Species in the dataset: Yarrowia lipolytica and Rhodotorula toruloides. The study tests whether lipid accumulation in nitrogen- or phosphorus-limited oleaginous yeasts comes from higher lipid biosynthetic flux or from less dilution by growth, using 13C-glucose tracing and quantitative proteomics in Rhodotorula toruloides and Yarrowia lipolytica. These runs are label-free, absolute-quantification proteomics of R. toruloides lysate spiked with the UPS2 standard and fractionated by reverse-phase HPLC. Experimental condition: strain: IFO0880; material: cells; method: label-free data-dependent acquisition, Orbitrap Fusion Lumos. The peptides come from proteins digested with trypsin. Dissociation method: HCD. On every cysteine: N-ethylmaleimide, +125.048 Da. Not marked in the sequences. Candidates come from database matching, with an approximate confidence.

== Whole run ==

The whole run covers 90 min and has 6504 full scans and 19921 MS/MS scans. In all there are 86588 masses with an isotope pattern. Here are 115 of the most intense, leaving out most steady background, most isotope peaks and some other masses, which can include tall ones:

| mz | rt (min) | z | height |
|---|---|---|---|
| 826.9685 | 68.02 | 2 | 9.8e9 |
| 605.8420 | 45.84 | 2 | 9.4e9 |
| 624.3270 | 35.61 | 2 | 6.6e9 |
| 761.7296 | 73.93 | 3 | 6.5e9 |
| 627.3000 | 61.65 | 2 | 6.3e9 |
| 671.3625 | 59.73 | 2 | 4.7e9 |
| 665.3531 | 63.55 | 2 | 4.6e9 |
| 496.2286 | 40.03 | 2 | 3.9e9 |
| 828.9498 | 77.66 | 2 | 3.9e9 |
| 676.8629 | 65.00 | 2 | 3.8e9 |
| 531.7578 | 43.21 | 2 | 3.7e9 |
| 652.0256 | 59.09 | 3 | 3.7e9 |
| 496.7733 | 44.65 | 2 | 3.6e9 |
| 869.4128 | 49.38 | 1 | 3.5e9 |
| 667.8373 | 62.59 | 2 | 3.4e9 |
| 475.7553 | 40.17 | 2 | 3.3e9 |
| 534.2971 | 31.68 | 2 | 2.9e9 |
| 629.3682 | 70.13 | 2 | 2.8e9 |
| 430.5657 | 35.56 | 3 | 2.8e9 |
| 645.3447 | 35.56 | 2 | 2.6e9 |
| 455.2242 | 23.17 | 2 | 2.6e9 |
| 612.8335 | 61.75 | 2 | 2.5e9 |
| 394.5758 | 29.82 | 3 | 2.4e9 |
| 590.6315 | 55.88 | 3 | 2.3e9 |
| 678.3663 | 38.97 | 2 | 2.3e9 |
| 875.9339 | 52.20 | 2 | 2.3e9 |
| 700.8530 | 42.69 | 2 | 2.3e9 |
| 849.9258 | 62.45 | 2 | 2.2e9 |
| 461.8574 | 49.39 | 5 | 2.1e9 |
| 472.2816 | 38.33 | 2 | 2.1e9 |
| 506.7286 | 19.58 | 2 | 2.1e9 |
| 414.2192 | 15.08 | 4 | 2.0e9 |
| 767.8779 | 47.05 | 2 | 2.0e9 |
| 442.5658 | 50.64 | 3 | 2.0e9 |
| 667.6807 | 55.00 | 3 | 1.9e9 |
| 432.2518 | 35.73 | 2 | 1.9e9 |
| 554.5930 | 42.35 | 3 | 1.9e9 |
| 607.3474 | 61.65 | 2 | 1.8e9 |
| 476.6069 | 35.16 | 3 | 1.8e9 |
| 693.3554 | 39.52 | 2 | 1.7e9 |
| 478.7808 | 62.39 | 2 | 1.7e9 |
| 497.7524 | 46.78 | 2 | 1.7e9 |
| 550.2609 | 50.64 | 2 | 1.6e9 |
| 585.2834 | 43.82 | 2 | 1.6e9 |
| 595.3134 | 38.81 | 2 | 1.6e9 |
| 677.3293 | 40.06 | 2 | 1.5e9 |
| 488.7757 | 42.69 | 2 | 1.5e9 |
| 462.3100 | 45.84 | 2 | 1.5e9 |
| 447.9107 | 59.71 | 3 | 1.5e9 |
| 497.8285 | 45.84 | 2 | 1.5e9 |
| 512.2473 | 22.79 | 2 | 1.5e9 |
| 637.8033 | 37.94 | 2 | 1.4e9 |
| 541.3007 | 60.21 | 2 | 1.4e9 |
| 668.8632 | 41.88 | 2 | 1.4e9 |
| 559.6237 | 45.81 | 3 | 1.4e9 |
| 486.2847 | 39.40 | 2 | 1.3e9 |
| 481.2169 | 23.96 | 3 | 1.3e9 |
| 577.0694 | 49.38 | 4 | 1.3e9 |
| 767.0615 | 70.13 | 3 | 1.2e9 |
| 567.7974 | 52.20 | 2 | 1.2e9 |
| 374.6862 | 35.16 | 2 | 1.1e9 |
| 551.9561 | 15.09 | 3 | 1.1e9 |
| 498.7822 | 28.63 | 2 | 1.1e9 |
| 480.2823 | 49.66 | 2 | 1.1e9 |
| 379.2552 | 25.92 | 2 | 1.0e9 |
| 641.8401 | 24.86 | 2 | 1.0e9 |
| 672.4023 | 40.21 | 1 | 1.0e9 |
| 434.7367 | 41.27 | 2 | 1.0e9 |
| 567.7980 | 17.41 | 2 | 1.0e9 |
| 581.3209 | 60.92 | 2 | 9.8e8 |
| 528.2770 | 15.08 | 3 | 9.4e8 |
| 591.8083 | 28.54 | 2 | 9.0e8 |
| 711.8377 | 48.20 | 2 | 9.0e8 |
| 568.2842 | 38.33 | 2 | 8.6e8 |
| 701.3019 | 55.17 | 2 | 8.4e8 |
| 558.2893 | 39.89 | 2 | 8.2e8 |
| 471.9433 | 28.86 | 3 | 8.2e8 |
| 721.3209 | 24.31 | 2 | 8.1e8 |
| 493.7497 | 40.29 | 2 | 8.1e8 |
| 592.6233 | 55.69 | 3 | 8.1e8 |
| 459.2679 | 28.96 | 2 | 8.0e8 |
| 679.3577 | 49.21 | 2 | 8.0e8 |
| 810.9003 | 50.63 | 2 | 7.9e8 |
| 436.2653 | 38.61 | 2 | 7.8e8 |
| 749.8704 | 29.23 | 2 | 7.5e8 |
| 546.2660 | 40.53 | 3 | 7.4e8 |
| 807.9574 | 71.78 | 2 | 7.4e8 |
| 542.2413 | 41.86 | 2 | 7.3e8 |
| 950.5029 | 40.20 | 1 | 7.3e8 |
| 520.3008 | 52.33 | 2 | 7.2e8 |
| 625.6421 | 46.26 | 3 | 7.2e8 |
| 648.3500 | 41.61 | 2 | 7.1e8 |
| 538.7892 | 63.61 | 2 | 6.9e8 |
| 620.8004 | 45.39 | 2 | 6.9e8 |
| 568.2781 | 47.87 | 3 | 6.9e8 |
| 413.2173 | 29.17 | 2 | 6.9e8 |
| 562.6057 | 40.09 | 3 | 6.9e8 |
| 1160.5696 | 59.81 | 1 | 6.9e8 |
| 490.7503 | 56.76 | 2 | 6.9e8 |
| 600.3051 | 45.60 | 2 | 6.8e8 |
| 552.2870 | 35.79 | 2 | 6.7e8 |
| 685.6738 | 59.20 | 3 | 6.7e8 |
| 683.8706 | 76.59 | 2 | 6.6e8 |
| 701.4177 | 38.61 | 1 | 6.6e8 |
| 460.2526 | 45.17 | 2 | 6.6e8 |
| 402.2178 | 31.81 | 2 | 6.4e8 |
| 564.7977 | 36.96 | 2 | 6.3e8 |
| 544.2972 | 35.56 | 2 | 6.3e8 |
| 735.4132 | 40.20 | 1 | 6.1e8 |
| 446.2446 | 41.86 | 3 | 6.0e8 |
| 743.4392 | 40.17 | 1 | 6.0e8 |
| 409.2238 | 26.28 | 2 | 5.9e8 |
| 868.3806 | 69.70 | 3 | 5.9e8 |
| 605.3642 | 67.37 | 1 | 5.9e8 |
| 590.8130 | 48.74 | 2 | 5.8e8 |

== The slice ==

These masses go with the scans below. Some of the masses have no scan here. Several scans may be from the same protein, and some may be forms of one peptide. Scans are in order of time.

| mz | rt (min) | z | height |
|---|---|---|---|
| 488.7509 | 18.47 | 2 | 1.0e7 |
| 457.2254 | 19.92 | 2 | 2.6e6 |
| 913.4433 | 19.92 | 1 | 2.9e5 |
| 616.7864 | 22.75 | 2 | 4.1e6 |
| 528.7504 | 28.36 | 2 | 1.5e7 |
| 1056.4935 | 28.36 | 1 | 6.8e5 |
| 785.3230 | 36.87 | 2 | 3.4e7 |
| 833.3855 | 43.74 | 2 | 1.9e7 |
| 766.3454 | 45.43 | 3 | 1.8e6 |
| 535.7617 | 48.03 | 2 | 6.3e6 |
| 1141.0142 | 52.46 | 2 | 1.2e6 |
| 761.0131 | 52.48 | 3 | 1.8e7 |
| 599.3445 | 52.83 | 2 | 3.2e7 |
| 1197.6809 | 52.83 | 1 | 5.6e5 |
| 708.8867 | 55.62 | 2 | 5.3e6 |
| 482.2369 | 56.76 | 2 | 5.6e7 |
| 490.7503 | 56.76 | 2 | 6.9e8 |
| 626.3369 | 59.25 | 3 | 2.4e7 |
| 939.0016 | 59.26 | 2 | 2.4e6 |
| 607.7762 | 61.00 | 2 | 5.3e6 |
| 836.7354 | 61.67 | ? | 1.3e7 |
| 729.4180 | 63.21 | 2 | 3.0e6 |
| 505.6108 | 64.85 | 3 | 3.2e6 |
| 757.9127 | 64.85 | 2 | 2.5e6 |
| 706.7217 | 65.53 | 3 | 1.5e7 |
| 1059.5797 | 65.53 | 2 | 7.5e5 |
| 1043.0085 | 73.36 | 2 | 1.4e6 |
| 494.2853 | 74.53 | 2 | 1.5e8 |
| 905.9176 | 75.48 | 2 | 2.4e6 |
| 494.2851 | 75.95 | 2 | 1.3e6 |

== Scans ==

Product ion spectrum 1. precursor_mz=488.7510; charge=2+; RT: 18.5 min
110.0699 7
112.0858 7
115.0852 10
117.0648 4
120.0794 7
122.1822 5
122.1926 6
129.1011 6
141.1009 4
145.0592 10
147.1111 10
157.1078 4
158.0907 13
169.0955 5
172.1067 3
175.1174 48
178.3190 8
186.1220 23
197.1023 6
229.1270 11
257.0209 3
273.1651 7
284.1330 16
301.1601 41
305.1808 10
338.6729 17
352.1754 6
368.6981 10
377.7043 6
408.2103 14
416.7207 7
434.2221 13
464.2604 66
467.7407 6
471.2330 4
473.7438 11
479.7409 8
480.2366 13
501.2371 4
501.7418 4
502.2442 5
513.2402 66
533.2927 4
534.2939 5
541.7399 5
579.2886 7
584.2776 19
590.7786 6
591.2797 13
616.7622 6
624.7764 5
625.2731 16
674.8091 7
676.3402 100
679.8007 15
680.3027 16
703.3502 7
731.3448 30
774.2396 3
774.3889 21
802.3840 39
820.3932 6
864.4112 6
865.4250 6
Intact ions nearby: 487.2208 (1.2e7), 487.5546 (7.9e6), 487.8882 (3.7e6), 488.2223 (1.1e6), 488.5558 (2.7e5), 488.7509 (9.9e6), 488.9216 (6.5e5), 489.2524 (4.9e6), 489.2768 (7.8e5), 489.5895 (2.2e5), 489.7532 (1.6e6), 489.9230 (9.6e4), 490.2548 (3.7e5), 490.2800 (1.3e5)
First choice: SGRPDAFAR
Match probability: 95%
Alternative assignments: none
Source protein: Zn(2)-C6 fungal-type domain-containing protein (AAT19DRAFT_14699, A0A2T0A8V2)
Fragment ions: 112.0858 (immonium R-NH3) | 117.0648 (a2) | 120.0794 (immonium F) | 145.0592 (b2) | 157.1078 (y1-H2O) | 158.0907 (y1-NH3) | 175.1174 (y1) | 229.1270 (y2-NH3) | 273.1651 (a3) | 284.1330 (b3-NH3) | 301.1601 (b3) | 338.6729 (y6^2) | 408.2103 (y7-NH3^2) | 416.7207 (y7^2) | 464.2604 (y4) | 479.7409 (precursor-H2O^2) | 480.2366 (precursor-NH3^2) | 513.2402 (b5) | 579.2886 (y5) | 584.2776 (b6) | 676.3402 (y6) | 703.3502 (a7) | 731.3448 (b7) | 774.3889 (a8) | 802.3840 (b8)

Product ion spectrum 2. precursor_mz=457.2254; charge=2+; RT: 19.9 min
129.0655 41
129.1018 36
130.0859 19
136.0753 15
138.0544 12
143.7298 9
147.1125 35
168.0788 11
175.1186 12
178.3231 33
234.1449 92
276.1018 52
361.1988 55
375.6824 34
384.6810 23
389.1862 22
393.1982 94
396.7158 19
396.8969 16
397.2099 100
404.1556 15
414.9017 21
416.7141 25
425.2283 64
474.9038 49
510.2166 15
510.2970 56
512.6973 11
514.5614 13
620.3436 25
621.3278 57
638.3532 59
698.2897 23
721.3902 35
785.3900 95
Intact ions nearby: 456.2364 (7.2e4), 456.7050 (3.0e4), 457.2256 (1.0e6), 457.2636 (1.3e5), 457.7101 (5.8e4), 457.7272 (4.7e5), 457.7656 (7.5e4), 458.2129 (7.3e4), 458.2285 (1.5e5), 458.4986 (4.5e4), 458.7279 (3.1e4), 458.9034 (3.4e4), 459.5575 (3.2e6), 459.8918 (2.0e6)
First choice: GAM(+15.99)QLYSK
Match probability: 99%
Alternative assignments: none
Source protein: Clathrin heavy chain (FGENESH: predicted gene_5.177, A0A0K3CHW1)
Fragment ions: 129.0655 (b2) | 129.1018 (y1-H2O) | 130.0859 (y1-NH3) | 136.0753 (immonium Y) | 147.1125 (y1) | 234.1449 (y2) | 276.1018 (b3) | 361.1988 (y6-CH4SO^2) | 384.6810 (y6-NH3^2) | 389.1862 (M(+15.99)QL internal) | 393.1982 (y6^2) | 397.2099 (y3) | 404.1556 (b4) | 425.2283 (precursor-CH4SO^2) | 510.2970 (y4) | 620.3436 (y5-H2O) | 621.3278 (y5-NH3) | 638.3532 (y5) | 721.3902 (y6-CH4SO) | 785.3900 (y6)

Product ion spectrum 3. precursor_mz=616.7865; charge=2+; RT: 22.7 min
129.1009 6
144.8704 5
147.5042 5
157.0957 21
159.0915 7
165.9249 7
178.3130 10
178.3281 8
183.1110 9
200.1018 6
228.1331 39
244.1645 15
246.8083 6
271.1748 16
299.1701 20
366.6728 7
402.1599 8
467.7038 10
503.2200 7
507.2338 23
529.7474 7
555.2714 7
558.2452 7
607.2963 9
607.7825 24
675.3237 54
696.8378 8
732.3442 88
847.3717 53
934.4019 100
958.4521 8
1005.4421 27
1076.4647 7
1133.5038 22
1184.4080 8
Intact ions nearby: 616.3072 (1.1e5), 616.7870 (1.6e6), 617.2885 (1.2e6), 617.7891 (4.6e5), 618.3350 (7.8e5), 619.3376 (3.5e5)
First choice: VGAASDGPAGGMSR
Match probability: 99%
Alternative assignments: none
Source protein: Protein kinase domain-containing protein (AAT19DRAFT_12710, A0A2T0AH23)
Fragment ions: 129.1009 (a2) | 157.0957 (b2) | 200.1018 (GAA internal) | 228.1331 (b3) | 271.1748 (a4) | 299.1701 (b4) | 366.6728 (y8^2) | 467.7038 (y10^2) | 503.2200 (y11^2) | 507.2338 (y5) | 529.7474 (y12-H2O^2) | 558.2452 (b7) | 607.7825 (precursor-H2O^2) | 675.3237 (y7) | 732.3442 (y8) | 847.3717 (y9) | 934.4019 (y10) | 1005.4421 (y11) | 1076.4647 (y12) | 1133.5038 (y13)

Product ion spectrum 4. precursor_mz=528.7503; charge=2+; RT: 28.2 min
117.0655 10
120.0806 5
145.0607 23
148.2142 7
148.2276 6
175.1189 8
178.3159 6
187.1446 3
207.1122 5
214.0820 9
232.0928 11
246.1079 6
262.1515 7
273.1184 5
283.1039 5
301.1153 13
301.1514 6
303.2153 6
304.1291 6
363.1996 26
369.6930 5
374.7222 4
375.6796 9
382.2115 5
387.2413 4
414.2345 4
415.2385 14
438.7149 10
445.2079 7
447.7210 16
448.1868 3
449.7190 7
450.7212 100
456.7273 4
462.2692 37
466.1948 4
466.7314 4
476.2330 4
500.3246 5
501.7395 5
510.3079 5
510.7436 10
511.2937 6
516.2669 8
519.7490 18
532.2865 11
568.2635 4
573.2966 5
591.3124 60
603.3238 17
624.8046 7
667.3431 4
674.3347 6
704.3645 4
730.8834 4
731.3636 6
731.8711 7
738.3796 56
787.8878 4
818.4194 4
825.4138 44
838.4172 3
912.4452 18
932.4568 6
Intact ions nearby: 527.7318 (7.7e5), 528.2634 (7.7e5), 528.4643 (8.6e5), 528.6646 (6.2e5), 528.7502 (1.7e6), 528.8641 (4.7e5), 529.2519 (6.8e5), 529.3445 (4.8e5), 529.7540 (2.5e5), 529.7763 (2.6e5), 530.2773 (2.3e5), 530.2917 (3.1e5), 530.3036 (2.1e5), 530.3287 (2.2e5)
First choice: SGSSFEVTSR
Match probability: 99%
Alternative assignments: none
Source protein: BY PROTMAP: gi|472581993|gb|EMS19701.1| putative regulator of cell polarity [Rhodosporidium toruloides NP11] gi|647395042|emb|CDR36278.1| RHTO0S01e18140g1_1 [Rhodosporidium toruloides] (FGENESH: predicted gene_1.819, A0A0K3C7X9)
Fragment ions: 117.0655 (a2) | 120.0806 (immonium F) | 145.0607 (b2) | 175.1189 (y1) | 214.0820 (b3-H2O) | 232.0928 (b3) | 262.1515 (y2) | 301.1153 (b4-H2O) | 363.1996 (y3) | 369.6930 (y6^2) | 447.7210 (y8-H2O^2) | 448.1868 (b5-H2O) | 456.7273 (y8^2) | 462.2692 (y4) | 466.1948 (b5) | 476.2330 (y9-H2O^2) | 519.7490 (precursor-H2O^2) | 573.2966 (y5-H2O) | 591.3124 (y5) | 738.3796 (y6) | 825.4138 (y7) | 912.4452 (y8)

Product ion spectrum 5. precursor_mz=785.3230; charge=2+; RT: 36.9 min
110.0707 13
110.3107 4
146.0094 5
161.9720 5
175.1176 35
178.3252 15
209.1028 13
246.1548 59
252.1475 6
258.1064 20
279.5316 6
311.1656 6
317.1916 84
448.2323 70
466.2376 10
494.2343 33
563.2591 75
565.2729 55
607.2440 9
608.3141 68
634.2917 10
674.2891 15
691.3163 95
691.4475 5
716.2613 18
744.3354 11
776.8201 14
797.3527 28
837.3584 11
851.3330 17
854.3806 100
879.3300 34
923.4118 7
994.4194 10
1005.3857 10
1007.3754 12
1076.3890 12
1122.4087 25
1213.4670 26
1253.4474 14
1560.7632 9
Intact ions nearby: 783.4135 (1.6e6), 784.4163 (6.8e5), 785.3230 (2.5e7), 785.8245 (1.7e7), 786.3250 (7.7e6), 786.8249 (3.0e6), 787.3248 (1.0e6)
First choice: unassigned

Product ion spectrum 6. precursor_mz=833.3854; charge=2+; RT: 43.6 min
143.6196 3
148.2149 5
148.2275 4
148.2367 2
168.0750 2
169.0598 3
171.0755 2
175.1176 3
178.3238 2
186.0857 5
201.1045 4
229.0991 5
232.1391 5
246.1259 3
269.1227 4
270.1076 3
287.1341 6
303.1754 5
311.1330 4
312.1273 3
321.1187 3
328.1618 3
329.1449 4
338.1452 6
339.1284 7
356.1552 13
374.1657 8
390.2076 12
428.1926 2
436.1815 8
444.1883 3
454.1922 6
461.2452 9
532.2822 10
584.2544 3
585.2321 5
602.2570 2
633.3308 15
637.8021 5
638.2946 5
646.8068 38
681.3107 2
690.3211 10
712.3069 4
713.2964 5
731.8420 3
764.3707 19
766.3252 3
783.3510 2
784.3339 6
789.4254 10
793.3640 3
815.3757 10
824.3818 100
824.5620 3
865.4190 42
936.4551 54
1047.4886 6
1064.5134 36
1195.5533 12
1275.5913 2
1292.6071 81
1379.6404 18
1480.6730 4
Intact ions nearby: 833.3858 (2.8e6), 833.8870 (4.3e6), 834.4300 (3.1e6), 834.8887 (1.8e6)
First choice: QGTSPMQATMTAASAGR
Match probability: 99%
Alternative assignments: none
Source protein: Zn(2)-C6 fungal-type domain-containing protein (AAT19DRAFT_14699, A0A2T0A8V2)
Fragment ions: 168.0750 (b2-H2O) | 169.0598 (b2-NH3) | 175.1176 (y1) | 186.0857 (b2) | 201.1045 (PM-CO internal) | 229.0991 (PM internal) | 232.1391 (y2) | 269.1227 (b3-H2O) | 270.1076 (b3-NH3) | 287.1341 (b3) | 303.1754 (y3) | 356.1552 (b4-H2O) | 374.1657 (b4) | 390.2076 (y4) | 428.1926 (PMQA internal) | 444.1883 (SPMQ internal) | 454.1922 (b5-NH3) | 461.2452 (y5) | 532.2822 (y6) | 584.2544 (b6-H2O) | 585.2321 (b6-NH3) | 602.2570 (b6) | 633.3308 (y7) | 637.8021 (y13-H2O^2) | 638.2946 (y13-NH3^2) | 646.8068 (y13^2) | 681.3107 (y14-H2O^2) | 690.3211 (y14^2) | 712.3069 (b7-H2O) | 713.2964 (b7-NH3) | 731.8420 (y15-H2O^2) | 764.3707 (y8) | 783.3510 (b8-H2O) | 784.3339 (b8-NH3) | 824.3818 (precursor-H2O^2) | 865.4190 (y9) | 936.4551 (y10) | 1047.4886 (y11-NH3) | 1064.5134 (y11) | 1195.5533 (y12) | 1275.5913 (y13-NH3) | 1292.6071 (y13) | 1379.6404 (y14) | 1480.6730 (y15)

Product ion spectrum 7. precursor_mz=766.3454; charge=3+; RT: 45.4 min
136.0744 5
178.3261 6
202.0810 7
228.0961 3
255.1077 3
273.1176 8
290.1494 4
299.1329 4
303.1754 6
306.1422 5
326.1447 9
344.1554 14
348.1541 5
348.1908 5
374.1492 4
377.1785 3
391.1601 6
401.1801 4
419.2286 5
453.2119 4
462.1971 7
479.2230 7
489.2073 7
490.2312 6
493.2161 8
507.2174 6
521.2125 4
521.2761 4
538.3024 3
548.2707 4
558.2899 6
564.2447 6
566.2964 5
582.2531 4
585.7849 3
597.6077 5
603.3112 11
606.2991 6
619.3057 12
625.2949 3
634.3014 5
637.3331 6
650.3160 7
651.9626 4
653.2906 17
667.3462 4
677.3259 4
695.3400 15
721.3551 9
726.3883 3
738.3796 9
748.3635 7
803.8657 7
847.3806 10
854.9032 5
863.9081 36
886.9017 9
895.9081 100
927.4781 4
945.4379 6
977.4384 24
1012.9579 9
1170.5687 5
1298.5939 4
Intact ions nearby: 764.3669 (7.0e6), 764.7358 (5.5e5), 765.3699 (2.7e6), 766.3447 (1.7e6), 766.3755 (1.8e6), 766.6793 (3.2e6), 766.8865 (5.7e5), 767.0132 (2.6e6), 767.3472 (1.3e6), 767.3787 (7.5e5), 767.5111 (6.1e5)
First choice: SGGAAYPSGYTDAGDHALIGNM(+15.99)R
Match probability: 90%
Alternative assignments: none
Source protein: Putative glycosyl hydrolase (AAT19DRAFT_12126, A0A2T0AFD4)
Fragment ions: 136.0744 (immonium Y) | 202.0810 (b3) | 255.1077 (b4-H2O) | 273.1176 (b4) | 306.1422 (AAY internal) | 326.1447 (b5-H2O) | 344.1554 (b5) | 348.1541 (YPS internal) | 479.2230 (a6) | 489.2073 (b6-H2O) | 493.2161 (y4) | 507.2174 (b6) | 585.7849 (y11^2) | 606.2991 (y5) | 803.8657 (y15^2) | 847.3806 (y16^2) | 863.9081 (y17-CH4SO^2) | 886.9017 (y17-H2O^2) | 895.9081 (y17^2) | 927.4781 (y8) | 945.4379 (y18-CH4SO^2) | 977.4384 (y18^2) | 1012.9579 (y19^2) | 1170.5687 (y11)

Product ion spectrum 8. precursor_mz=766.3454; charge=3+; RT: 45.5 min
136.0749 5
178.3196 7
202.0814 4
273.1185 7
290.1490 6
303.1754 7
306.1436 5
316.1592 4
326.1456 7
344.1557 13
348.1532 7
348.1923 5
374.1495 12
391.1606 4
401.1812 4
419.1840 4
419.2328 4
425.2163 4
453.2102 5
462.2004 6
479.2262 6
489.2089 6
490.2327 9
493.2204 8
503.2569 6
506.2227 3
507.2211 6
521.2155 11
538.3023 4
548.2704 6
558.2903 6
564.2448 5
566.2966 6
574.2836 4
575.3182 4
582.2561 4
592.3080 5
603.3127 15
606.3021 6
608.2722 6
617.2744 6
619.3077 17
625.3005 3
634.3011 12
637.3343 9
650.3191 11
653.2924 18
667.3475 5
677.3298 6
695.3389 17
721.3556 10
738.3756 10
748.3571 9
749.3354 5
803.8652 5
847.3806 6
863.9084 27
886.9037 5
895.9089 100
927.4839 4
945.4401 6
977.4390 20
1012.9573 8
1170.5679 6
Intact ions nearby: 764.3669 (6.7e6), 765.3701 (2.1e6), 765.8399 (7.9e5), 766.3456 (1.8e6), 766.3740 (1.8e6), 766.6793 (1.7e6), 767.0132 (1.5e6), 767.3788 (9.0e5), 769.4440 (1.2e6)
The same precursor as scan 7 and at about the same time. Shared peaks include scan 7's y5, y8, y11, y15^2, y16^2, y17^2, y18^2 and y19^2.
First choice: SGGAAYPSGYTDAGDHALIGNM(+15.99)R
Match probability: 90%
Alternative assignments: none
Source protein: Putative glycosyl hydrolase (AAT19DRAFT_12126, A0A2T0AFD4)
Fragment ions: 136.0749 (immonium Y) | 202.0814 (b3) | 273.1185 (b4) | 306.1436 (AAY internal) | 316.1592 (a5) | 326.1456 (b5-H2O) | 344.1557 (b5) | 348.1532 (YPS internal) | 479.2262 (a6) | 489.2089 (b6-H2O) | 493.2204 (y4) | 506.2227 (PSGYT internal) | 507.2211 (b6) | 606.3021 (y5) | 634.3011 (y12-H2O^2) | 803.8652 (y15^2) | 847.3806 (y16^2) | 863.9084 (y17-CH4SO^2) | 886.9037 (y17-H2O^2) | 895.9089 (y17^2) | 927.4839 (y8) | 945.4401 (y18-CH4SO^2) | 977.4390 (y18^2) | 1012.9573 (y19^2) | 1170.5679 (y11)

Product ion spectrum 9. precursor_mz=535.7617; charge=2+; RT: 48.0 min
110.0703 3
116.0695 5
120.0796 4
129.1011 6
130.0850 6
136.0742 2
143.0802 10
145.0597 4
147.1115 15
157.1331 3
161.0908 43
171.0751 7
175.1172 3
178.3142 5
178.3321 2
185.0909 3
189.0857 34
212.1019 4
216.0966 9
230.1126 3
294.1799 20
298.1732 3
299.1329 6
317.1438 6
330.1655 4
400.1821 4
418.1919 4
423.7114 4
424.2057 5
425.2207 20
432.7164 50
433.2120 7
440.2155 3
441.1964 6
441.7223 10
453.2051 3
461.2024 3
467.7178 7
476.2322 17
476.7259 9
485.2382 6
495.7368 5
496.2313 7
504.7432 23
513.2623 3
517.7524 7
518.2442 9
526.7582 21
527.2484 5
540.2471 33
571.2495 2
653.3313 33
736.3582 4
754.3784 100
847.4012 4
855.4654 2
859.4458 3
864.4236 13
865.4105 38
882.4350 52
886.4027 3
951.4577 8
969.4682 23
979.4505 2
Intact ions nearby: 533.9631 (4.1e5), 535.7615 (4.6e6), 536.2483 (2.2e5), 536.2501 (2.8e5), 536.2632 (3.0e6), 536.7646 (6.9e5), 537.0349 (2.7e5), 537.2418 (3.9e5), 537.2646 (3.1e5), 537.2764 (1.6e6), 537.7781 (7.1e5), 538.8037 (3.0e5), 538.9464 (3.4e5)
First choice: TSQTIDMFK
Match probability: 99%
Alternative assignments: none
Source protein: Clathrin heavy chain (FGENESH: predicted gene_5.177, A0A0K3CHW1)
Fragment ions: 120.0796 (immonium F) | 129.1011 (y1-H2O) | 130.0850 (y1-NH3) | 147.1115 (y1) | 161.0908 (a2) | 171.0751 (b2-H2O) | 189.0857 (b2) | 212.1019 (QT-H2O internal) | 216.0966 (SQ internal) | 230.1126 (QT internal) | 294.1799 (y2) | 299.1329 (b3-H2O) | 317.1438 (b3) | 330.1655 (TID internal) | 400.1821 (b4-H2O) | 418.1919 (b4) | 425.2207 (y3) | 432.7164 (y7-H2O^2) | 433.2120 (y7-NH3^2) | 441.7223 (y7^2) | 461.2024 (TIDM internal) | 476.2322 (y8-H2O^2) | 476.7259 (y8-NH3^2) | 485.2382 (y8^2) | 513.2623 (b5-H2O) | 526.7582 (precursor-H2O^2) | 527.2484 (precursor-NH3^2) | 540.2471 (y4) | 653.3313 (y5) | 754.3784 (y6) | 864.4236 (y7-H2O) | 865.4105 (y7-NH3) | 882.4350 (y7) | 951.4577 (y8-H2O) | 969.4682 (y8)

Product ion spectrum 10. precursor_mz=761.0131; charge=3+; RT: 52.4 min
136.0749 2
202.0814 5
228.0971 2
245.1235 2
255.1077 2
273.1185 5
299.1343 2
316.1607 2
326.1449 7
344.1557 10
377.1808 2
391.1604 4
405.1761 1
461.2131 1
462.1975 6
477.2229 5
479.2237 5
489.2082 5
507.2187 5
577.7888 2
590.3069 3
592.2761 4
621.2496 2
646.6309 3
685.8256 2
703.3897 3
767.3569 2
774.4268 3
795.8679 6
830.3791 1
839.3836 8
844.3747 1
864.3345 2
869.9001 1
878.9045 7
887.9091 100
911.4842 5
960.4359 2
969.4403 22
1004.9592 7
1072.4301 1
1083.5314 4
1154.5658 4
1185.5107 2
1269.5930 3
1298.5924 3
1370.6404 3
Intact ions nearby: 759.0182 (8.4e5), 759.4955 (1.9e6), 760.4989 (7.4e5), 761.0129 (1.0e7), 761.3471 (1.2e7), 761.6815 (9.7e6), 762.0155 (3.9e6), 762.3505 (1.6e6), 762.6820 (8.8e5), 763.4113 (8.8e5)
Against scan 7, the neutral mass is about 16.00 Da lighter. The peaks in common include scan 7's b3, b4, b5 and b6. Moved by the same mass, divided by the ion's charge: that scan's y4 to 477.2229, y5 to 590.3069, y8 to 911.4842, y11 to 1154.5658, y11^2 to 577.7888.
First choice: SGGAAYPSGYTDAGDHALIGNMR
Match probability: 99%
Alternative assignments: none
Source protein: Putative glycosyl hydrolase (AAT19DRAFT_12126, A0A2T0AFD4)
Fragment ions: 136.0749 (immonium Y) | 202.0814 (b3) | 245.1235 (a4) | 255.1077 (b4-H2O) | 273.1185 (b4) | 316.1607 (a5) | 326.1449 (b5-H2O) | 344.1557 (b5) | 405.1761 (YPSG internal) | 477.2229 (y4) | 479.2237 (a6) | 489.2082 (b6-H2O) | 507.2187 (b6) | 577.7888 (y11^2) | 590.3069 (y5) | 621.2496 (PSGYTD internal) | 685.8256 (y13^2) | 703.3897 (y6) | 767.3569 (y14^2) | 774.4268 (y7) | 795.8679 (y15^2) | 830.3791 (y16-H2O^2) | 839.3836 (y16^2) | 878.9045 (y17-H2O^2) | 887.9091 (y17^2) | 911.4842 (y8) | 960.4359 (y18-H2O^2) | 969.4403 (y18^2) | 1004.9592 (y19^2) | 1083.5314 (y10) | 1154.5658 (y11) | 1269.5930 (y12) | 1370.6404 (y13)

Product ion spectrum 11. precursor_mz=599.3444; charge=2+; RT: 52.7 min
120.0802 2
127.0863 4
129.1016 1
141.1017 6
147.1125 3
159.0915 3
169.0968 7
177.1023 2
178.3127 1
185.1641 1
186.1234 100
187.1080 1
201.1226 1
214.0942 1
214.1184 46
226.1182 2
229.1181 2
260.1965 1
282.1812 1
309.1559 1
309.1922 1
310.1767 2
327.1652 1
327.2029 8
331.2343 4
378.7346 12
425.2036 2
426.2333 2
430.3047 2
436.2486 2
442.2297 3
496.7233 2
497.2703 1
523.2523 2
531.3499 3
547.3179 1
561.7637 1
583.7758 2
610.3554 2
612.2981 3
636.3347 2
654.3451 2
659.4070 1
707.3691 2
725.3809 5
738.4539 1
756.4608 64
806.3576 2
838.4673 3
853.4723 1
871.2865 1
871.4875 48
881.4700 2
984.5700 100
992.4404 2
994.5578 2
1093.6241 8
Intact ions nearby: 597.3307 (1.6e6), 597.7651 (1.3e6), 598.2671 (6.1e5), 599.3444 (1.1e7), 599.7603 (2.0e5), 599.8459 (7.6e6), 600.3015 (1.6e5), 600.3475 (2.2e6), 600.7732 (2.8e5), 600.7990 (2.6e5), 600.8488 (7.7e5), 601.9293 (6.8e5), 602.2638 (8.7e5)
First choice: NVIDPQTVALK
Match probability: 99%
Alternative assignments: none
Source protein: U three protein 7 (Rt10032_c25g6752, A0A511KS20)
Fragment ions: 129.1016 (y1-H2O) | 147.1125 (y1) | 186.1234 (a2) | 201.1226 (TV internal) | 214.1184 (b2) | 226.1182 (PQ internal) | 229.1181 (ID internal) | 260.1965 (y2) | 309.1559 (PQT-H2O internal) | 309.1922 (b3-H2O) | 310.1767 (b3-NH3) | 327.1652 (PQT internal) | 327.2029 (b3) | 331.2343 (y3) | 378.7346 (y7^2) | 425.2036 (b4-NH3) | 426.2333 (PQTV internal) | 430.3047 (y4) | 436.2486 (y8^2) | 442.2297 (b4) | 497.2703 (PQTVA internal) | 531.3499 (y5) | 610.3554 (PQTVAL internal) | 659.4070 (y6) | 738.4539 (y7-H2O) | 756.4608 (y7) | 853.4723 (y8-H2O) | 871.4875 (y8) | 984.5700 (y9)

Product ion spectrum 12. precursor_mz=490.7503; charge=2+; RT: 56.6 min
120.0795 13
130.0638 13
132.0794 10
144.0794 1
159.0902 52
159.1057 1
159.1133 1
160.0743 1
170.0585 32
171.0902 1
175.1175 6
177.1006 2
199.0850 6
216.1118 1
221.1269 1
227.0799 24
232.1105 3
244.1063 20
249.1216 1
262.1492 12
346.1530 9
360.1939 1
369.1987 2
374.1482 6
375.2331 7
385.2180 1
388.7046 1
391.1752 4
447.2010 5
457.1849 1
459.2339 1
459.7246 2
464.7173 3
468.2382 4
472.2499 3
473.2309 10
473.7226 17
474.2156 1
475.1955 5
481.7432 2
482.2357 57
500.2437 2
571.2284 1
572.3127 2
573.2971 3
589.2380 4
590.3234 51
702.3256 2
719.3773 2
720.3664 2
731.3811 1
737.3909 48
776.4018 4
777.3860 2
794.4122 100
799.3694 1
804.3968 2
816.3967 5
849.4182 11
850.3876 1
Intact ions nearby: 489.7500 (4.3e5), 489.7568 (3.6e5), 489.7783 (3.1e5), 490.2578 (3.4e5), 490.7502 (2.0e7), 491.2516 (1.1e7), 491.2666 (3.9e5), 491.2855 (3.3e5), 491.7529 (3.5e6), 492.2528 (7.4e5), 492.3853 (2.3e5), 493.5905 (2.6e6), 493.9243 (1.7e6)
First choice: WGFTNLSR
Match probability: 99%
Alternative assignments: none
Source protein: Uncharacterized protein (FGENESH: predicted gene_2.205, A0A0K3C9G5)
Fragment ions: 120.0795 (immonium F) | 159.0902 (immonium W) | 175.1175 (y1) | 216.1118 (a2) | 221.1269 (FT-CO internal) | 244.1063 (b2) | 249.1216 (FT internal) | 262.1492 (y2) | 360.1939 (y6-H2O^2) | 369.1987 (y6^2) | 375.2331 (y3) | 388.7046 (y7-H2O^2) | 391.1752 (b3) | 472.2499 (y4-NH3) | 474.2156 (b4-H2O) | 481.7432 (precursor-H2O^2) | 482.2357 (precursor-NH3^2) | 572.3127 (y5-H2O) | 573.2971 (y5-NH3) | 589.2380 (b5-NH3) | 590.3234 (y5) | 702.3256 (b6-NH3) | 719.3773 (y6-H2O) | 720.3664 (y6-NH3) | 737.3909 (y6) | 776.4018 (y7-H2O) | 777.3860 (y7-NH3) | 794.4122 (y7)

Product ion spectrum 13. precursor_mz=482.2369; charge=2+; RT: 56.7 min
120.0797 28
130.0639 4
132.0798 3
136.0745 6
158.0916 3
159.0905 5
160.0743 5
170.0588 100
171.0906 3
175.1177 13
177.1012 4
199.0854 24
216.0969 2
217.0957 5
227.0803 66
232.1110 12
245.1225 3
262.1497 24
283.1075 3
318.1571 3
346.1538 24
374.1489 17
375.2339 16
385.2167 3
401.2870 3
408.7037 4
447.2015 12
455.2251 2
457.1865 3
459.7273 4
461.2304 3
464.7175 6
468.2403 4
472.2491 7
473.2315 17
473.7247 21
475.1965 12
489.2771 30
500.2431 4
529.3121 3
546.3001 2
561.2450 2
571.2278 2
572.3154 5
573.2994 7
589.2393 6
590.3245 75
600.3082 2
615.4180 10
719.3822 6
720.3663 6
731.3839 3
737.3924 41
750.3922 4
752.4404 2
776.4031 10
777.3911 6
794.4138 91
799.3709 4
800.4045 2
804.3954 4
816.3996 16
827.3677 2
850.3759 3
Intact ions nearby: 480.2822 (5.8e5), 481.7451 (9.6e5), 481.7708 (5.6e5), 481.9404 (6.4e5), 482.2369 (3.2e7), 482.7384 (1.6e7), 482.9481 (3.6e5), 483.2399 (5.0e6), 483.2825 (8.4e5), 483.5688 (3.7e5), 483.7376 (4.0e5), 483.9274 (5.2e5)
First choice: none found

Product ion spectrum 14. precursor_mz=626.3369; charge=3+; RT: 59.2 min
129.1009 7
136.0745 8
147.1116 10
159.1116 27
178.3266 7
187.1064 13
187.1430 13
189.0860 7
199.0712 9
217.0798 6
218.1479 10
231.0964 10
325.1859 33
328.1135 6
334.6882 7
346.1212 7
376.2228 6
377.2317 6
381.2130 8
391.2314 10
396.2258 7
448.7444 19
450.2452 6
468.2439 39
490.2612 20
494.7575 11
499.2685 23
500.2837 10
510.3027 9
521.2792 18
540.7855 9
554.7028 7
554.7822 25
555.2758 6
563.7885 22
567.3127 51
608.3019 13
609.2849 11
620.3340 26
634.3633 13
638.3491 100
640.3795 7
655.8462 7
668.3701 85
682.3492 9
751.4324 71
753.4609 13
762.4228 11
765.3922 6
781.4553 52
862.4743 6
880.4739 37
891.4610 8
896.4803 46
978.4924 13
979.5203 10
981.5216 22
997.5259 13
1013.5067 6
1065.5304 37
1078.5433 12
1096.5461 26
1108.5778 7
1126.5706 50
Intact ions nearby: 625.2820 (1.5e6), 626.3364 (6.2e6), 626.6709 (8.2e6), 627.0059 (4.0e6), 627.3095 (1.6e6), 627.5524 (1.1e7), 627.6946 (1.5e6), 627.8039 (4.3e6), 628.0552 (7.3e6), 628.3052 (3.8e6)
First choice: TLREPAIDTELAVSYAK
Match probability: 99%
Alternative assignments: none
Source protein: Clathrin heavy chain (FGENESH: predicted gene_5.177, A0A0K3CHW1)
Fragment ions: 129.1009 (y1-H2O) | 136.0745 (immonium Y) | 147.1116 (y1) | 159.1116 (VS-CO internal) | 187.1064 (VS internal) | 187.1430 (a2) | 189.0860 (DT-CO internal) | 199.0712 (DT-H2O internal) | 217.0798 (DT internal) | 218.1479 (y2) | 231.0964 (TE internal) | 328.1135 (DTE-H2O internal) | 334.6882 (b6^2) | 346.1212 (DTE internal) | 376.2228 (y7^2) | 381.2130 (y3) | 391.2314 (b7^2) | 448.7444 (b8^2) | 468.2439 (y4) | 490.2612 (b9-H2O^2) | 499.2685 (b9^2) | 500.2837 (b4) | 554.7822 (b10-H2O^2) | 555.2758 (b10-NH3^2) | 563.7885 (b10^2) | 567.3127 (y5) | 620.3340 (b11^2) | 638.3491 (y6) | 640.3795 (a6) | 655.8462 (b12^2) | 668.3701 (b6) | 751.4324 (y7) | 753.4609 (a7) | 781.4553 (b7) | 880.4739 (y8) | 896.4803 (b8) | 979.5203 (b9-H2O) | 981.5216 (y9) | 997.5259 (b9) | 1078.5433 (y10-H2O) | 1096.5461 (y10) | 1126.5706 (b10)

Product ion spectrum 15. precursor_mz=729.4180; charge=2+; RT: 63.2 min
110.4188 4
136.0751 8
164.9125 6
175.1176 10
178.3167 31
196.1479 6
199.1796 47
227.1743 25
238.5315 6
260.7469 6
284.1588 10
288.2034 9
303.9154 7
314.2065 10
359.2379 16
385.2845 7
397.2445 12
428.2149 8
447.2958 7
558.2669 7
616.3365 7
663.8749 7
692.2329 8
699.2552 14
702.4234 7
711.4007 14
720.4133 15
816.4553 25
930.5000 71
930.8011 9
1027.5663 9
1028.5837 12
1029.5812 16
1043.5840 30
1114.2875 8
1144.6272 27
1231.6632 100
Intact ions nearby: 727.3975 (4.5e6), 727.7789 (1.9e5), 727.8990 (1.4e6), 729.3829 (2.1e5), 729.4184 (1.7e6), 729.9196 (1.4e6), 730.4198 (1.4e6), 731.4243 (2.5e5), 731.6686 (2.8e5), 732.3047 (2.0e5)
First choice: ILSTLNNTELAIR
Match probability: 99%
Alternative assignments: none
Source protein: Clathrin heavy chain (FGENESH: predicted gene_5.177, A0A0K3CHW1)
Fragment ions: 175.1176 (y1) | 199.1796 (a2) | 227.1743 (b2) | 288.2034 (y2) | 314.2065 (b3) | 359.2379 (y3) | 397.2445 (b4-H2O) | 616.3365 (y11^2) | 663.8749 (y12-H2O^2) | 702.4234 (y6) | 720.4133 (precursor-H2O^2) | 816.4553 (y7) | 930.5000 (y8) | 1043.5840 (y9) | 1144.6272 (y10) | 1231.6632 (y11)

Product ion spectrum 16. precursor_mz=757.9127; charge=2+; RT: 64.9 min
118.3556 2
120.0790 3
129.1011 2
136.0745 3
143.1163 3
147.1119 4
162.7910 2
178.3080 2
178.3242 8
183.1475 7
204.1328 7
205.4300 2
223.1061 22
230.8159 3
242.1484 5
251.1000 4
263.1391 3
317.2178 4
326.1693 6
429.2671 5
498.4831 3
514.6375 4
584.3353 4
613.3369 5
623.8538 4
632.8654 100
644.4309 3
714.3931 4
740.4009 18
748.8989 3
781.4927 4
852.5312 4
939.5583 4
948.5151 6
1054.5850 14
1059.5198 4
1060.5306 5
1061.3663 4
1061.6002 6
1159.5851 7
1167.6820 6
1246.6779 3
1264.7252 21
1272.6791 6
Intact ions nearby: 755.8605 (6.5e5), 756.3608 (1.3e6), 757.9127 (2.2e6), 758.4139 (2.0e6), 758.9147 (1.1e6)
First choice: SYPLDSAHTLLLGK
Match probability: 99%
Alternative assignments: none
Source protein: Prefoldin subunit 3 (RHTO0S_19e00914g, A0A061BKZ2)
Fragment ions: 129.1011 (y1-H2O) | 136.0745 (immonium Y) | 147.1119 (y1) | 204.1328 (y2) | 223.1061 (a2) | 251.1000 (b2) | 317.2178 (y3) | 326.1693 (PLD internal) | 584.3353 (y11^2) | 623.8538 (y12-H2O^2) | 632.8654 (y12^2) | 644.4309 (y6) | 714.3931 (y13^2) | 748.8989 (precursor-H2O^2) | 781.4927 (y7) | 852.5312 (y8) | 939.5583 (y9) | 1054.5850 (y10) | 1167.6820 (y11) | 1264.7252 (y12)

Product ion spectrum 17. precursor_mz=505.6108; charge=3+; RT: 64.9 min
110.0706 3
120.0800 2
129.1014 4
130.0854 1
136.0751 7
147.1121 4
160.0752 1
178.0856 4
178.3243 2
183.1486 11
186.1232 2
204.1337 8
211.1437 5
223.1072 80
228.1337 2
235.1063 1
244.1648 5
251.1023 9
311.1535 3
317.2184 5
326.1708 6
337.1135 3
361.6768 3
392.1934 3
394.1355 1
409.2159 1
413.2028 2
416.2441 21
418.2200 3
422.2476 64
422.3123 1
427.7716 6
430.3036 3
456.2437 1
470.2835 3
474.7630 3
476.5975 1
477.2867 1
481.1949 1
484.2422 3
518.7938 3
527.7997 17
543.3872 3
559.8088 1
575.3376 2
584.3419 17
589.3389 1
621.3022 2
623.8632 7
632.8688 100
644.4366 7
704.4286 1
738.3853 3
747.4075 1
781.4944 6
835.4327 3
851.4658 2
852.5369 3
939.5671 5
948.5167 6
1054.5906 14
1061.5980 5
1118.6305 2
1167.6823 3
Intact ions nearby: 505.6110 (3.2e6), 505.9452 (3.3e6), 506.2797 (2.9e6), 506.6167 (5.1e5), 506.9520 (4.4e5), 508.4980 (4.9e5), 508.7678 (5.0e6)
Same neutral mass as scan 16, in a different charge state and at about the same time. Shared peaks include scan 16's y6, y7, y8, y9, y10, y11, y11^2 and y12^2.
First choice: SYPLDSAHTLLLGK
Match probability: 99%
Alternative assignments: none
Source protein: Prefoldin subunit 3 (RHTO0S_19e00914g, A0A061BKZ2)
Fragment ions: 110.0706 (immonium H) | 129.1014 (y1-H2O) | 130.0854 (y1-NH3) | 136.0751 (immonium Y) | 147.1121 (y1) | 183.1486 (PL-CO internal) | 186.1232 (y2-H2O) | 204.1337 (y2) | 211.1437 (PL internal) | 223.1072 (a2) | 251.1023 (b2) | 317.2184 (y3) | 326.1708 (PLD internal) | 413.2028 (PLDS internal) | 422.2476 (y12^3) | 430.3036 (y4) | 470.2835 (y9^2) | 484.2422 (PLDSA internal) | 518.7938 (y10-H2O^2) | 527.7997 (y10^2) | 543.3872 (y5) | 575.3376 (y11-H2O^2) | 584.3419 (y11^2) | 621.3022 (PLDSAH internal) | 623.8632 (y12-H2O^2) | 632.8688 (y12^2) | 644.4366 (y6) | 781.4944 (y7) | 852.5369 (y8) | 939.5671 (y9) | 1054.5906 (y10) | 1167.6823 (y11)

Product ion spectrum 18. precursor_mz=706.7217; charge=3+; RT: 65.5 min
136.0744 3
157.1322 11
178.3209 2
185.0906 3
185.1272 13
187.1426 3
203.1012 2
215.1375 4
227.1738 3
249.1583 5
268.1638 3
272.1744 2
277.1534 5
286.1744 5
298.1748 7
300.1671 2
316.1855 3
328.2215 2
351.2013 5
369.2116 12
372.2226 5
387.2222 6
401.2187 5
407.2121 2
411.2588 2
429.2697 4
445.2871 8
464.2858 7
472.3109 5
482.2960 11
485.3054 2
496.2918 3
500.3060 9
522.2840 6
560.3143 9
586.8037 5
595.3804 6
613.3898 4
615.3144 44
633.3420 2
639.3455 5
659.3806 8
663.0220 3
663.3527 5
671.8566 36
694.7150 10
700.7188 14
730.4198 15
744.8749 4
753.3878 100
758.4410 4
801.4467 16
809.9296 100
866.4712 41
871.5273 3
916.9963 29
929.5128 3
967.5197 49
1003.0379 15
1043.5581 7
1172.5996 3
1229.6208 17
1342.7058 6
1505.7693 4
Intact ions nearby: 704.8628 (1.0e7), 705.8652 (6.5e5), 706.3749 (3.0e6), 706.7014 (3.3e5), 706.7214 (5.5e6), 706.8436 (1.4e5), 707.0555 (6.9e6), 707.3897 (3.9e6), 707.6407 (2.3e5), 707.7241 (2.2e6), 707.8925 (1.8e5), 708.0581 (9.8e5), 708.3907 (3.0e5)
First choice: LATTLIYLGENQAAVDAARK
Match probability: 99%
Alternative assignments: none
Source protein: Clathrin heavy chain (FGENESH: predicted gene_5.177, A0A0K3CHW1)
Fragment ions: 136.0744 (immonium Y) | 157.1322 (a2) | 185.0906 (TT-H2O internal) | 185.1272 (b2) | 187.1426 (TL-CO internal) | 203.1012 (TT internal) | 215.1375 (TL internal) | 227.1738 (LI internal) | 249.1583 (IY-CO internal) | 268.1638 (b3-H2O) | 277.1534 (IY internal) | 286.1744 (b3) | 298.1748 (TTL-H2O internal) | 316.1855 (TTL internal) | 328.2215 (TLI internal) | 369.2116 (b4-H2O) | 387.2222 (b4) | 429.2697 (TTLI internal) | 445.2871 (y4) | 472.3109 (a5) | 482.2960 (b5-H2O) | 500.3060 (b5) | 522.2840 (y10^2) | 560.3143 (y5) | 586.8037 (y11^2) | 595.3804 (b6-H2O) | 613.3898 (b6) | 615.3144 (y12^2) | 659.3806 (y6) | 671.8566 (y13^2) | 700.7188 (precursor-H2O^3) | 730.4198 (y7) | 744.8749 (y14-NH3^2) | 753.3878 (y14^2) | 758.4410 (b7-H2O) | 809.9296 (y15^2) | 866.4712 (y16^2) | 871.5273 (b8-H2O) | 916.9963 (y17^2) | 929.5128 (y9) | 967.5197 (y18^2) | 1003.0379 (y19^2) | 1043.5581 (y10) | 1172.5996 (y11) | 1229.6208 (y12) | 1342.7058 (y13) | 1505.7693 (y14)

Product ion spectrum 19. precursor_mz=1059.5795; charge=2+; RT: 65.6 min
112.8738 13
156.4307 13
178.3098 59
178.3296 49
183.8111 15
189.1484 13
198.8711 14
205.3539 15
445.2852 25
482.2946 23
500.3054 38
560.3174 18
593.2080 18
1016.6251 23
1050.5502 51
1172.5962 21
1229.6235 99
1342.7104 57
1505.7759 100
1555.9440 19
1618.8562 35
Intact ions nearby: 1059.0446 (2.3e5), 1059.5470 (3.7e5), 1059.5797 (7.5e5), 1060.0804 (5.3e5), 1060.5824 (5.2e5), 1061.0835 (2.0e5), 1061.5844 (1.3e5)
The same neutral mass as scan 18, in a different charge state and at about the same time. The peaks in common include that scan's b5, y4, y5, y11, y12, y13 and y14.
First choice: LATTLIYLGENQAAVDAARK
Match probability: 90%
Alternative assignments: none
Source protein: Clathrin heavy chain (FGENESH: predicted gene_5.177, A0A0K3CHW1)
Fragment ions: 445.2852 (y4) | 482.2946 (b5-H2O) | 500.3054 (b5) | 560.3174 (y5) | 1172.5962 (y11) | 1229.6235 (y12) | 1342.7104 (y13) | 1505.7759 (y14) | 1618.8562 (y15)

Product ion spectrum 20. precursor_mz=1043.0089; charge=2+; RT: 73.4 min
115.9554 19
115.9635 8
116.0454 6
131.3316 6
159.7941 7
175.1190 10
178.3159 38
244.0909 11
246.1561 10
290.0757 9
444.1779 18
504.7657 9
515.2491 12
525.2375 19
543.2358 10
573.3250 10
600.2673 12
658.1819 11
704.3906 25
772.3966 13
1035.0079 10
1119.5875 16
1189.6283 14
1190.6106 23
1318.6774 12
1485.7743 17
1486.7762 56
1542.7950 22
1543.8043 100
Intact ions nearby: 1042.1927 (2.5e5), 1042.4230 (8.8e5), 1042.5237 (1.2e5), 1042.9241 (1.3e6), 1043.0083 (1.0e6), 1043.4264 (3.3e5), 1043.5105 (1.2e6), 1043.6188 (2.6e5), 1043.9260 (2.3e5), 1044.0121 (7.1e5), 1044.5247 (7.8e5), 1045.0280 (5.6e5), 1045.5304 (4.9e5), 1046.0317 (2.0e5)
First choice: EAENVGPAQAEWVSEELVK
Match probability: 90%
Alternative assignments: none
Source protein: Probable electron transfer flavoprotein subunit alpha (RHTO0S_09e00166g, A0A061BB11)
Fragment ions: 444.1779 (b4) | 525.2375 (b5-H2O) | 600.2673 (b6) | 704.3906 (y6) | 1189.6283 (y10) | 1485.7743 (y13) | 1542.7950 (y14)

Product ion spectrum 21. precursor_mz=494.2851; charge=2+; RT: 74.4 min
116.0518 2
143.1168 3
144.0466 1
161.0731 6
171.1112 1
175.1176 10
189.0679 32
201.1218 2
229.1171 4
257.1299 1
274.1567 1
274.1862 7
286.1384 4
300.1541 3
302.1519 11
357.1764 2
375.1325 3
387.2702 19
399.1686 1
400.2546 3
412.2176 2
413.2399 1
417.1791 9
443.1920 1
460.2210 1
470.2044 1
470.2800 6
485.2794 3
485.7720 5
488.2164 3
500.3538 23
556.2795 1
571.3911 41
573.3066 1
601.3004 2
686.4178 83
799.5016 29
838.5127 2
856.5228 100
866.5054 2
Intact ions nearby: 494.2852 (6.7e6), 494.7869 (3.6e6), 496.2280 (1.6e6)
First choice: MGLDALLVR
Match probability: 99%
Alternative assignments: none
Source protein: Probable electron transfer flavoprotein subunit alpha (RHTO0S_09e00166g, A0A061BB11)
Fragment ions: 143.1168 (GL-CO internal) | 161.0731 (a2) | 171.1112 (GL internal) | 175.1176 (y1) | 189.0679 (b2) | 201.1218 (LD-CO internal) | 229.1171 (LD internal) | 274.1567 (a3) | 274.1862 (y2) | 286.1384 (GLD internal) | 300.1541 (LDA internal) | 302.1519 (b3) | 357.1764 (GLDA internal) | 387.2702 (y3) | 399.1686 (b4-H2O) | 400.2546 (y7^2) | 413.2399 (LDAL internal) | 417.1791 (b4) | 460.2210 (a5) | 470.2044 (b5-H2O) | 485.2794 (precursor-H2O^2) | 485.7720 (precursor-NH3^2) | 488.2164 (b5) | 500.3538 (y4) | 571.3911 (y5) | 573.3066 (a6) | 601.3004 (b6) | 686.4178 (y6) | 799.5016 (y7) | 838.5127 (y8-H2O) | 856.5228 (y8)

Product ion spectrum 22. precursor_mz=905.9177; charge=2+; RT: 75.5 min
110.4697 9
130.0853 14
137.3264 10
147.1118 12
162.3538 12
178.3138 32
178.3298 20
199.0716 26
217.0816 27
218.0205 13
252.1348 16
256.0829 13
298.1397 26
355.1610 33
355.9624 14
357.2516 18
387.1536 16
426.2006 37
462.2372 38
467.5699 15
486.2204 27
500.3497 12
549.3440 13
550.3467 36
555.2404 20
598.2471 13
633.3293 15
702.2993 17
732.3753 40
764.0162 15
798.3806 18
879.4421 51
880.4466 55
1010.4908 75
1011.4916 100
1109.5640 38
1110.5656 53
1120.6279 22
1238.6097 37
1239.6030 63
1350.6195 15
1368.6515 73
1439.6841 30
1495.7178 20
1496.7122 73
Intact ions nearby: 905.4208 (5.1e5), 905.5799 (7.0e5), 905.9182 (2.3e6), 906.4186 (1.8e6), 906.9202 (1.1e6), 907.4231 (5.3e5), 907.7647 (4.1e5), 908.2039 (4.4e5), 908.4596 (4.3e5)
First choice: ESVGAEEVMFGNVWEK
Match probability: 99%
Alternative assignments: none
Source protein: Domain of unknown function at the cortex 1 domain-containing protein (AAT19DRAFT_16382, A0A2T0A364)
Fragment ions: 130.0853 (y1-NH3) | 147.1118 (y1) | 199.0716 (b2-H2O) | 217.0816 (b2) | 298.1397 (b3-H2O) | 355.1610 (b4-H2O) | 387.1536 (GAEE internal) | 426.2006 (b5-H2O) | 462.2372 (y3) | 555.2404 (b6-H2O) | 702.2993 (b7) | 732.3753 (y6) | 879.4421 (y7) | 880.4466 (y7 iso1) | 1010.4908 (y8) | 1109.5640 (y9) | 1238.6097 (y10) | 1350.6195 (y11-NH3) | 1495.7178 (y13)

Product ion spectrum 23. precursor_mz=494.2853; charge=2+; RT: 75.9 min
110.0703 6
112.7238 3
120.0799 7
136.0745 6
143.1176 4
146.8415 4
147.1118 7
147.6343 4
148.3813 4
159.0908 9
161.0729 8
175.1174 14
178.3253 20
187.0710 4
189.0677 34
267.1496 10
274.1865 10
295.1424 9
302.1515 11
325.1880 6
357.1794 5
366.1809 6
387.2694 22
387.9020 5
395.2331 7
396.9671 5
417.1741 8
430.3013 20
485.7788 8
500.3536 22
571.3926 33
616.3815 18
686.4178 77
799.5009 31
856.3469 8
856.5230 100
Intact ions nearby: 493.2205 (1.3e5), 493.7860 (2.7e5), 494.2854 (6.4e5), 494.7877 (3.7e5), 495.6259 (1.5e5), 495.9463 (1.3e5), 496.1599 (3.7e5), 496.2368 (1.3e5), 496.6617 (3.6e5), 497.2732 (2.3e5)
Same precursor as scan 21. Recurring here: scan 21's y1, y2, y3, y4, y5, y6, y7 and y8.
First choice: MGLDALLVR
Match probability: 99%
Alternative assignments: none
Source protein: Probable electron transfer flavoprotein subunit alpha (RHTO0S_09e00166g, A0A061BB11)
Fragment ions: 161.0729 (a2) | 175.1174 (y1) | 187.0710 (DA internal) | 189.0677 (b2) | 274.1865 (y2) | 302.1515 (b3) | 387.2694 (y3) | 417.1741 (b4) | 500.3536 (y4) | 571.3926 (y5) | 686.4178 (y6) | 799.5009 (y7) | 856.5230 (y8)

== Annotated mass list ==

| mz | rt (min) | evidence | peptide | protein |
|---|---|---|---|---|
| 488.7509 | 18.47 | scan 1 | SGRPDAFAR | Zn(2)-C6 fungal-type domain-containing protein (A0A2T0A8V2) |
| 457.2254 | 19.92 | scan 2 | GAM(+15.99)QLYSK | Clathrin heavy chain (A0A0K3CHW1) |
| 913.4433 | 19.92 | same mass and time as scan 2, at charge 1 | GAM(+15.99)QLYSK | Clathrin heavy chain (A0A0K3CHW1) |
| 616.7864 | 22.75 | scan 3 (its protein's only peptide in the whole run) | VGAASDGPAGGMSR | Protein kinase domain-containing protein (A0A2T0AH23) (rests on one peptide) |
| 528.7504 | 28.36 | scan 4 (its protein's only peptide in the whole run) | SGSSFEVTSR | BY PROTMAP: gi|472581993|gb|EMS19701.1| putative regulator of cell polarity [Rhodosporidium toruloides NP11] gi|647395042|emb|CDR36278.1| RHTO0S01e18140g1_1 [Rhodosporidium toruloides] (A0A0K3C7X9) (rests on one peptide) |
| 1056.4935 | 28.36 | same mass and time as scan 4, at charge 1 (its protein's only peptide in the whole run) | SGSSFEVTSR | BY PROTMAP: gi|472581993|gb|EMS19701.1| putative regulator of cell polarity [Rhodosporidium toruloides NP11] gi|647395042|emb|CDR36278.1| RHTO0S01e18140g1_1 [Rhodosporidium toruloides] (A0A0K3C7X9) (rests on one peptide) |
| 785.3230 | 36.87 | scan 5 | no label | - |
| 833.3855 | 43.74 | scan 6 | QGTSPMQATMTAASAGR | Zn(2)-C6 fungal-type domain-containing protein (A0A2T0A8V2) |
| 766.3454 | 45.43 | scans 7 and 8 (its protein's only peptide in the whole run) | SGGAAYPSGYTDAGDHALIGNM(+15.99)R | Putative glycosyl hydrolase (A0A2T0AFD4) (rests on one peptide) |
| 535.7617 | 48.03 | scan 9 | TSQTIDMFK | Clathrin heavy chain (A0A0K3CHW1) |
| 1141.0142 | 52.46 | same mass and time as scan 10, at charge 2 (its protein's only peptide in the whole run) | SGGAAYPSGYTDAGDHALIGNMR | Putative glycosyl hydrolase (A0A2T0AFD4) (rests on one peptide) |
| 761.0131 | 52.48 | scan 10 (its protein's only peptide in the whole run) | SGGAAYPSGYTDAGDHALIGNMR | Putative glycosyl hydrolase (A0A2T0AFD4) (rests on one peptide) |
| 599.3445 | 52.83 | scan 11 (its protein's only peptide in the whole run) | NVIDPQTVALK | U three protein 7 (A0A511KS20) (rests on one peptide) |
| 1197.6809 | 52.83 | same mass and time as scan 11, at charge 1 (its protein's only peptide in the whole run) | NVIDPQTVALK | U three protein 7 (A0A511KS20) (rests on one peptide) |
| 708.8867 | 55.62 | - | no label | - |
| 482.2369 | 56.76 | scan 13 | no label | - |
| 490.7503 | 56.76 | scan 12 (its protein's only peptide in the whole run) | WGFTNLSR | Uncharacterized protein (A0A0K3C9G5) (rests on one peptide) |
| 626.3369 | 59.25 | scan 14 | TLREPAIDTELAVSYAK | Clathrin heavy chain (A0A0K3CHW1) |
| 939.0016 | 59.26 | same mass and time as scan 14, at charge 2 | TLREPAIDTELAVSYAK | Clathrin heavy chain (A0A0K3CHW1) |
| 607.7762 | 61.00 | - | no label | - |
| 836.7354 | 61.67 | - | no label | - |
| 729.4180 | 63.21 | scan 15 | ILSTLNNTELAIR | Clathrin heavy chain (A0A0K3CHW1) |
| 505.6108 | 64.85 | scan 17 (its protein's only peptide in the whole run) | SYPLDSAHTLLLGK | Prefoldin subunit 3 (A0A061BKZ2) (rests on one peptide) |
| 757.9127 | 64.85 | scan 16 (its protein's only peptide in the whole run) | SYPLDSAHTLLLGK | Prefoldin subunit 3 (A0A061BKZ2) (rests on one peptide) |
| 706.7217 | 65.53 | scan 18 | LATTLIYLGENQAAVDAARK | Clathrin heavy chain (A0A0K3CHW1) |
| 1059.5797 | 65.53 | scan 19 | LATTLIYLGENQAAVDAARK | Clathrin heavy chain (A0A0K3CHW1) |
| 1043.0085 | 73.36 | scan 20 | EAENVGPAQAEWVSEELVK | Probable electron transfer flavoprotein subunit alpha (A0A061BB11) |
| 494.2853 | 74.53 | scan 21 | MGLDALLVR | Probable electron transfer flavoprotein subunit alpha (A0A061BB11) |
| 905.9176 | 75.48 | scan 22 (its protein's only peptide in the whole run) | ESVGAEEVMFGNVWEK | Domain of unknown function at the cortex 1 domain-containing protein (A0A2T0A364) (rests on one peptide) |
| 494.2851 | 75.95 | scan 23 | MGLDALLVR | Probable electron transfer flavoprotein subunit alpha (A0A061BB11) |

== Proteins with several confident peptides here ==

- Scans 1 and 6: 2 peptides of Zn(2)-C6 fungal-type domain-containing protein (AAT19DRAFT_14699, A0A2T0A8V2). These scans cover residues 259-267 and 914-930 of its 1043 residues.
- Scans 2, 9, 14, 15, 18 and 19: 5 peptides of Clathrin heavy chain (FGENESH: predicted gene_5.177, A0A0K3CHW1). These scans cover residues 192-199, 350-362, 406-414, 1176-1192 and 1240-1259 of its 1662 residues.
- Scans 20, 21 and 23: 2 peptides of Probable electron transfer flavoprotein subunit alpha (RHTO0S_09e00166g, A0A061BB11). These scans cover residues 79-87 and 197-215 of its 345 residues.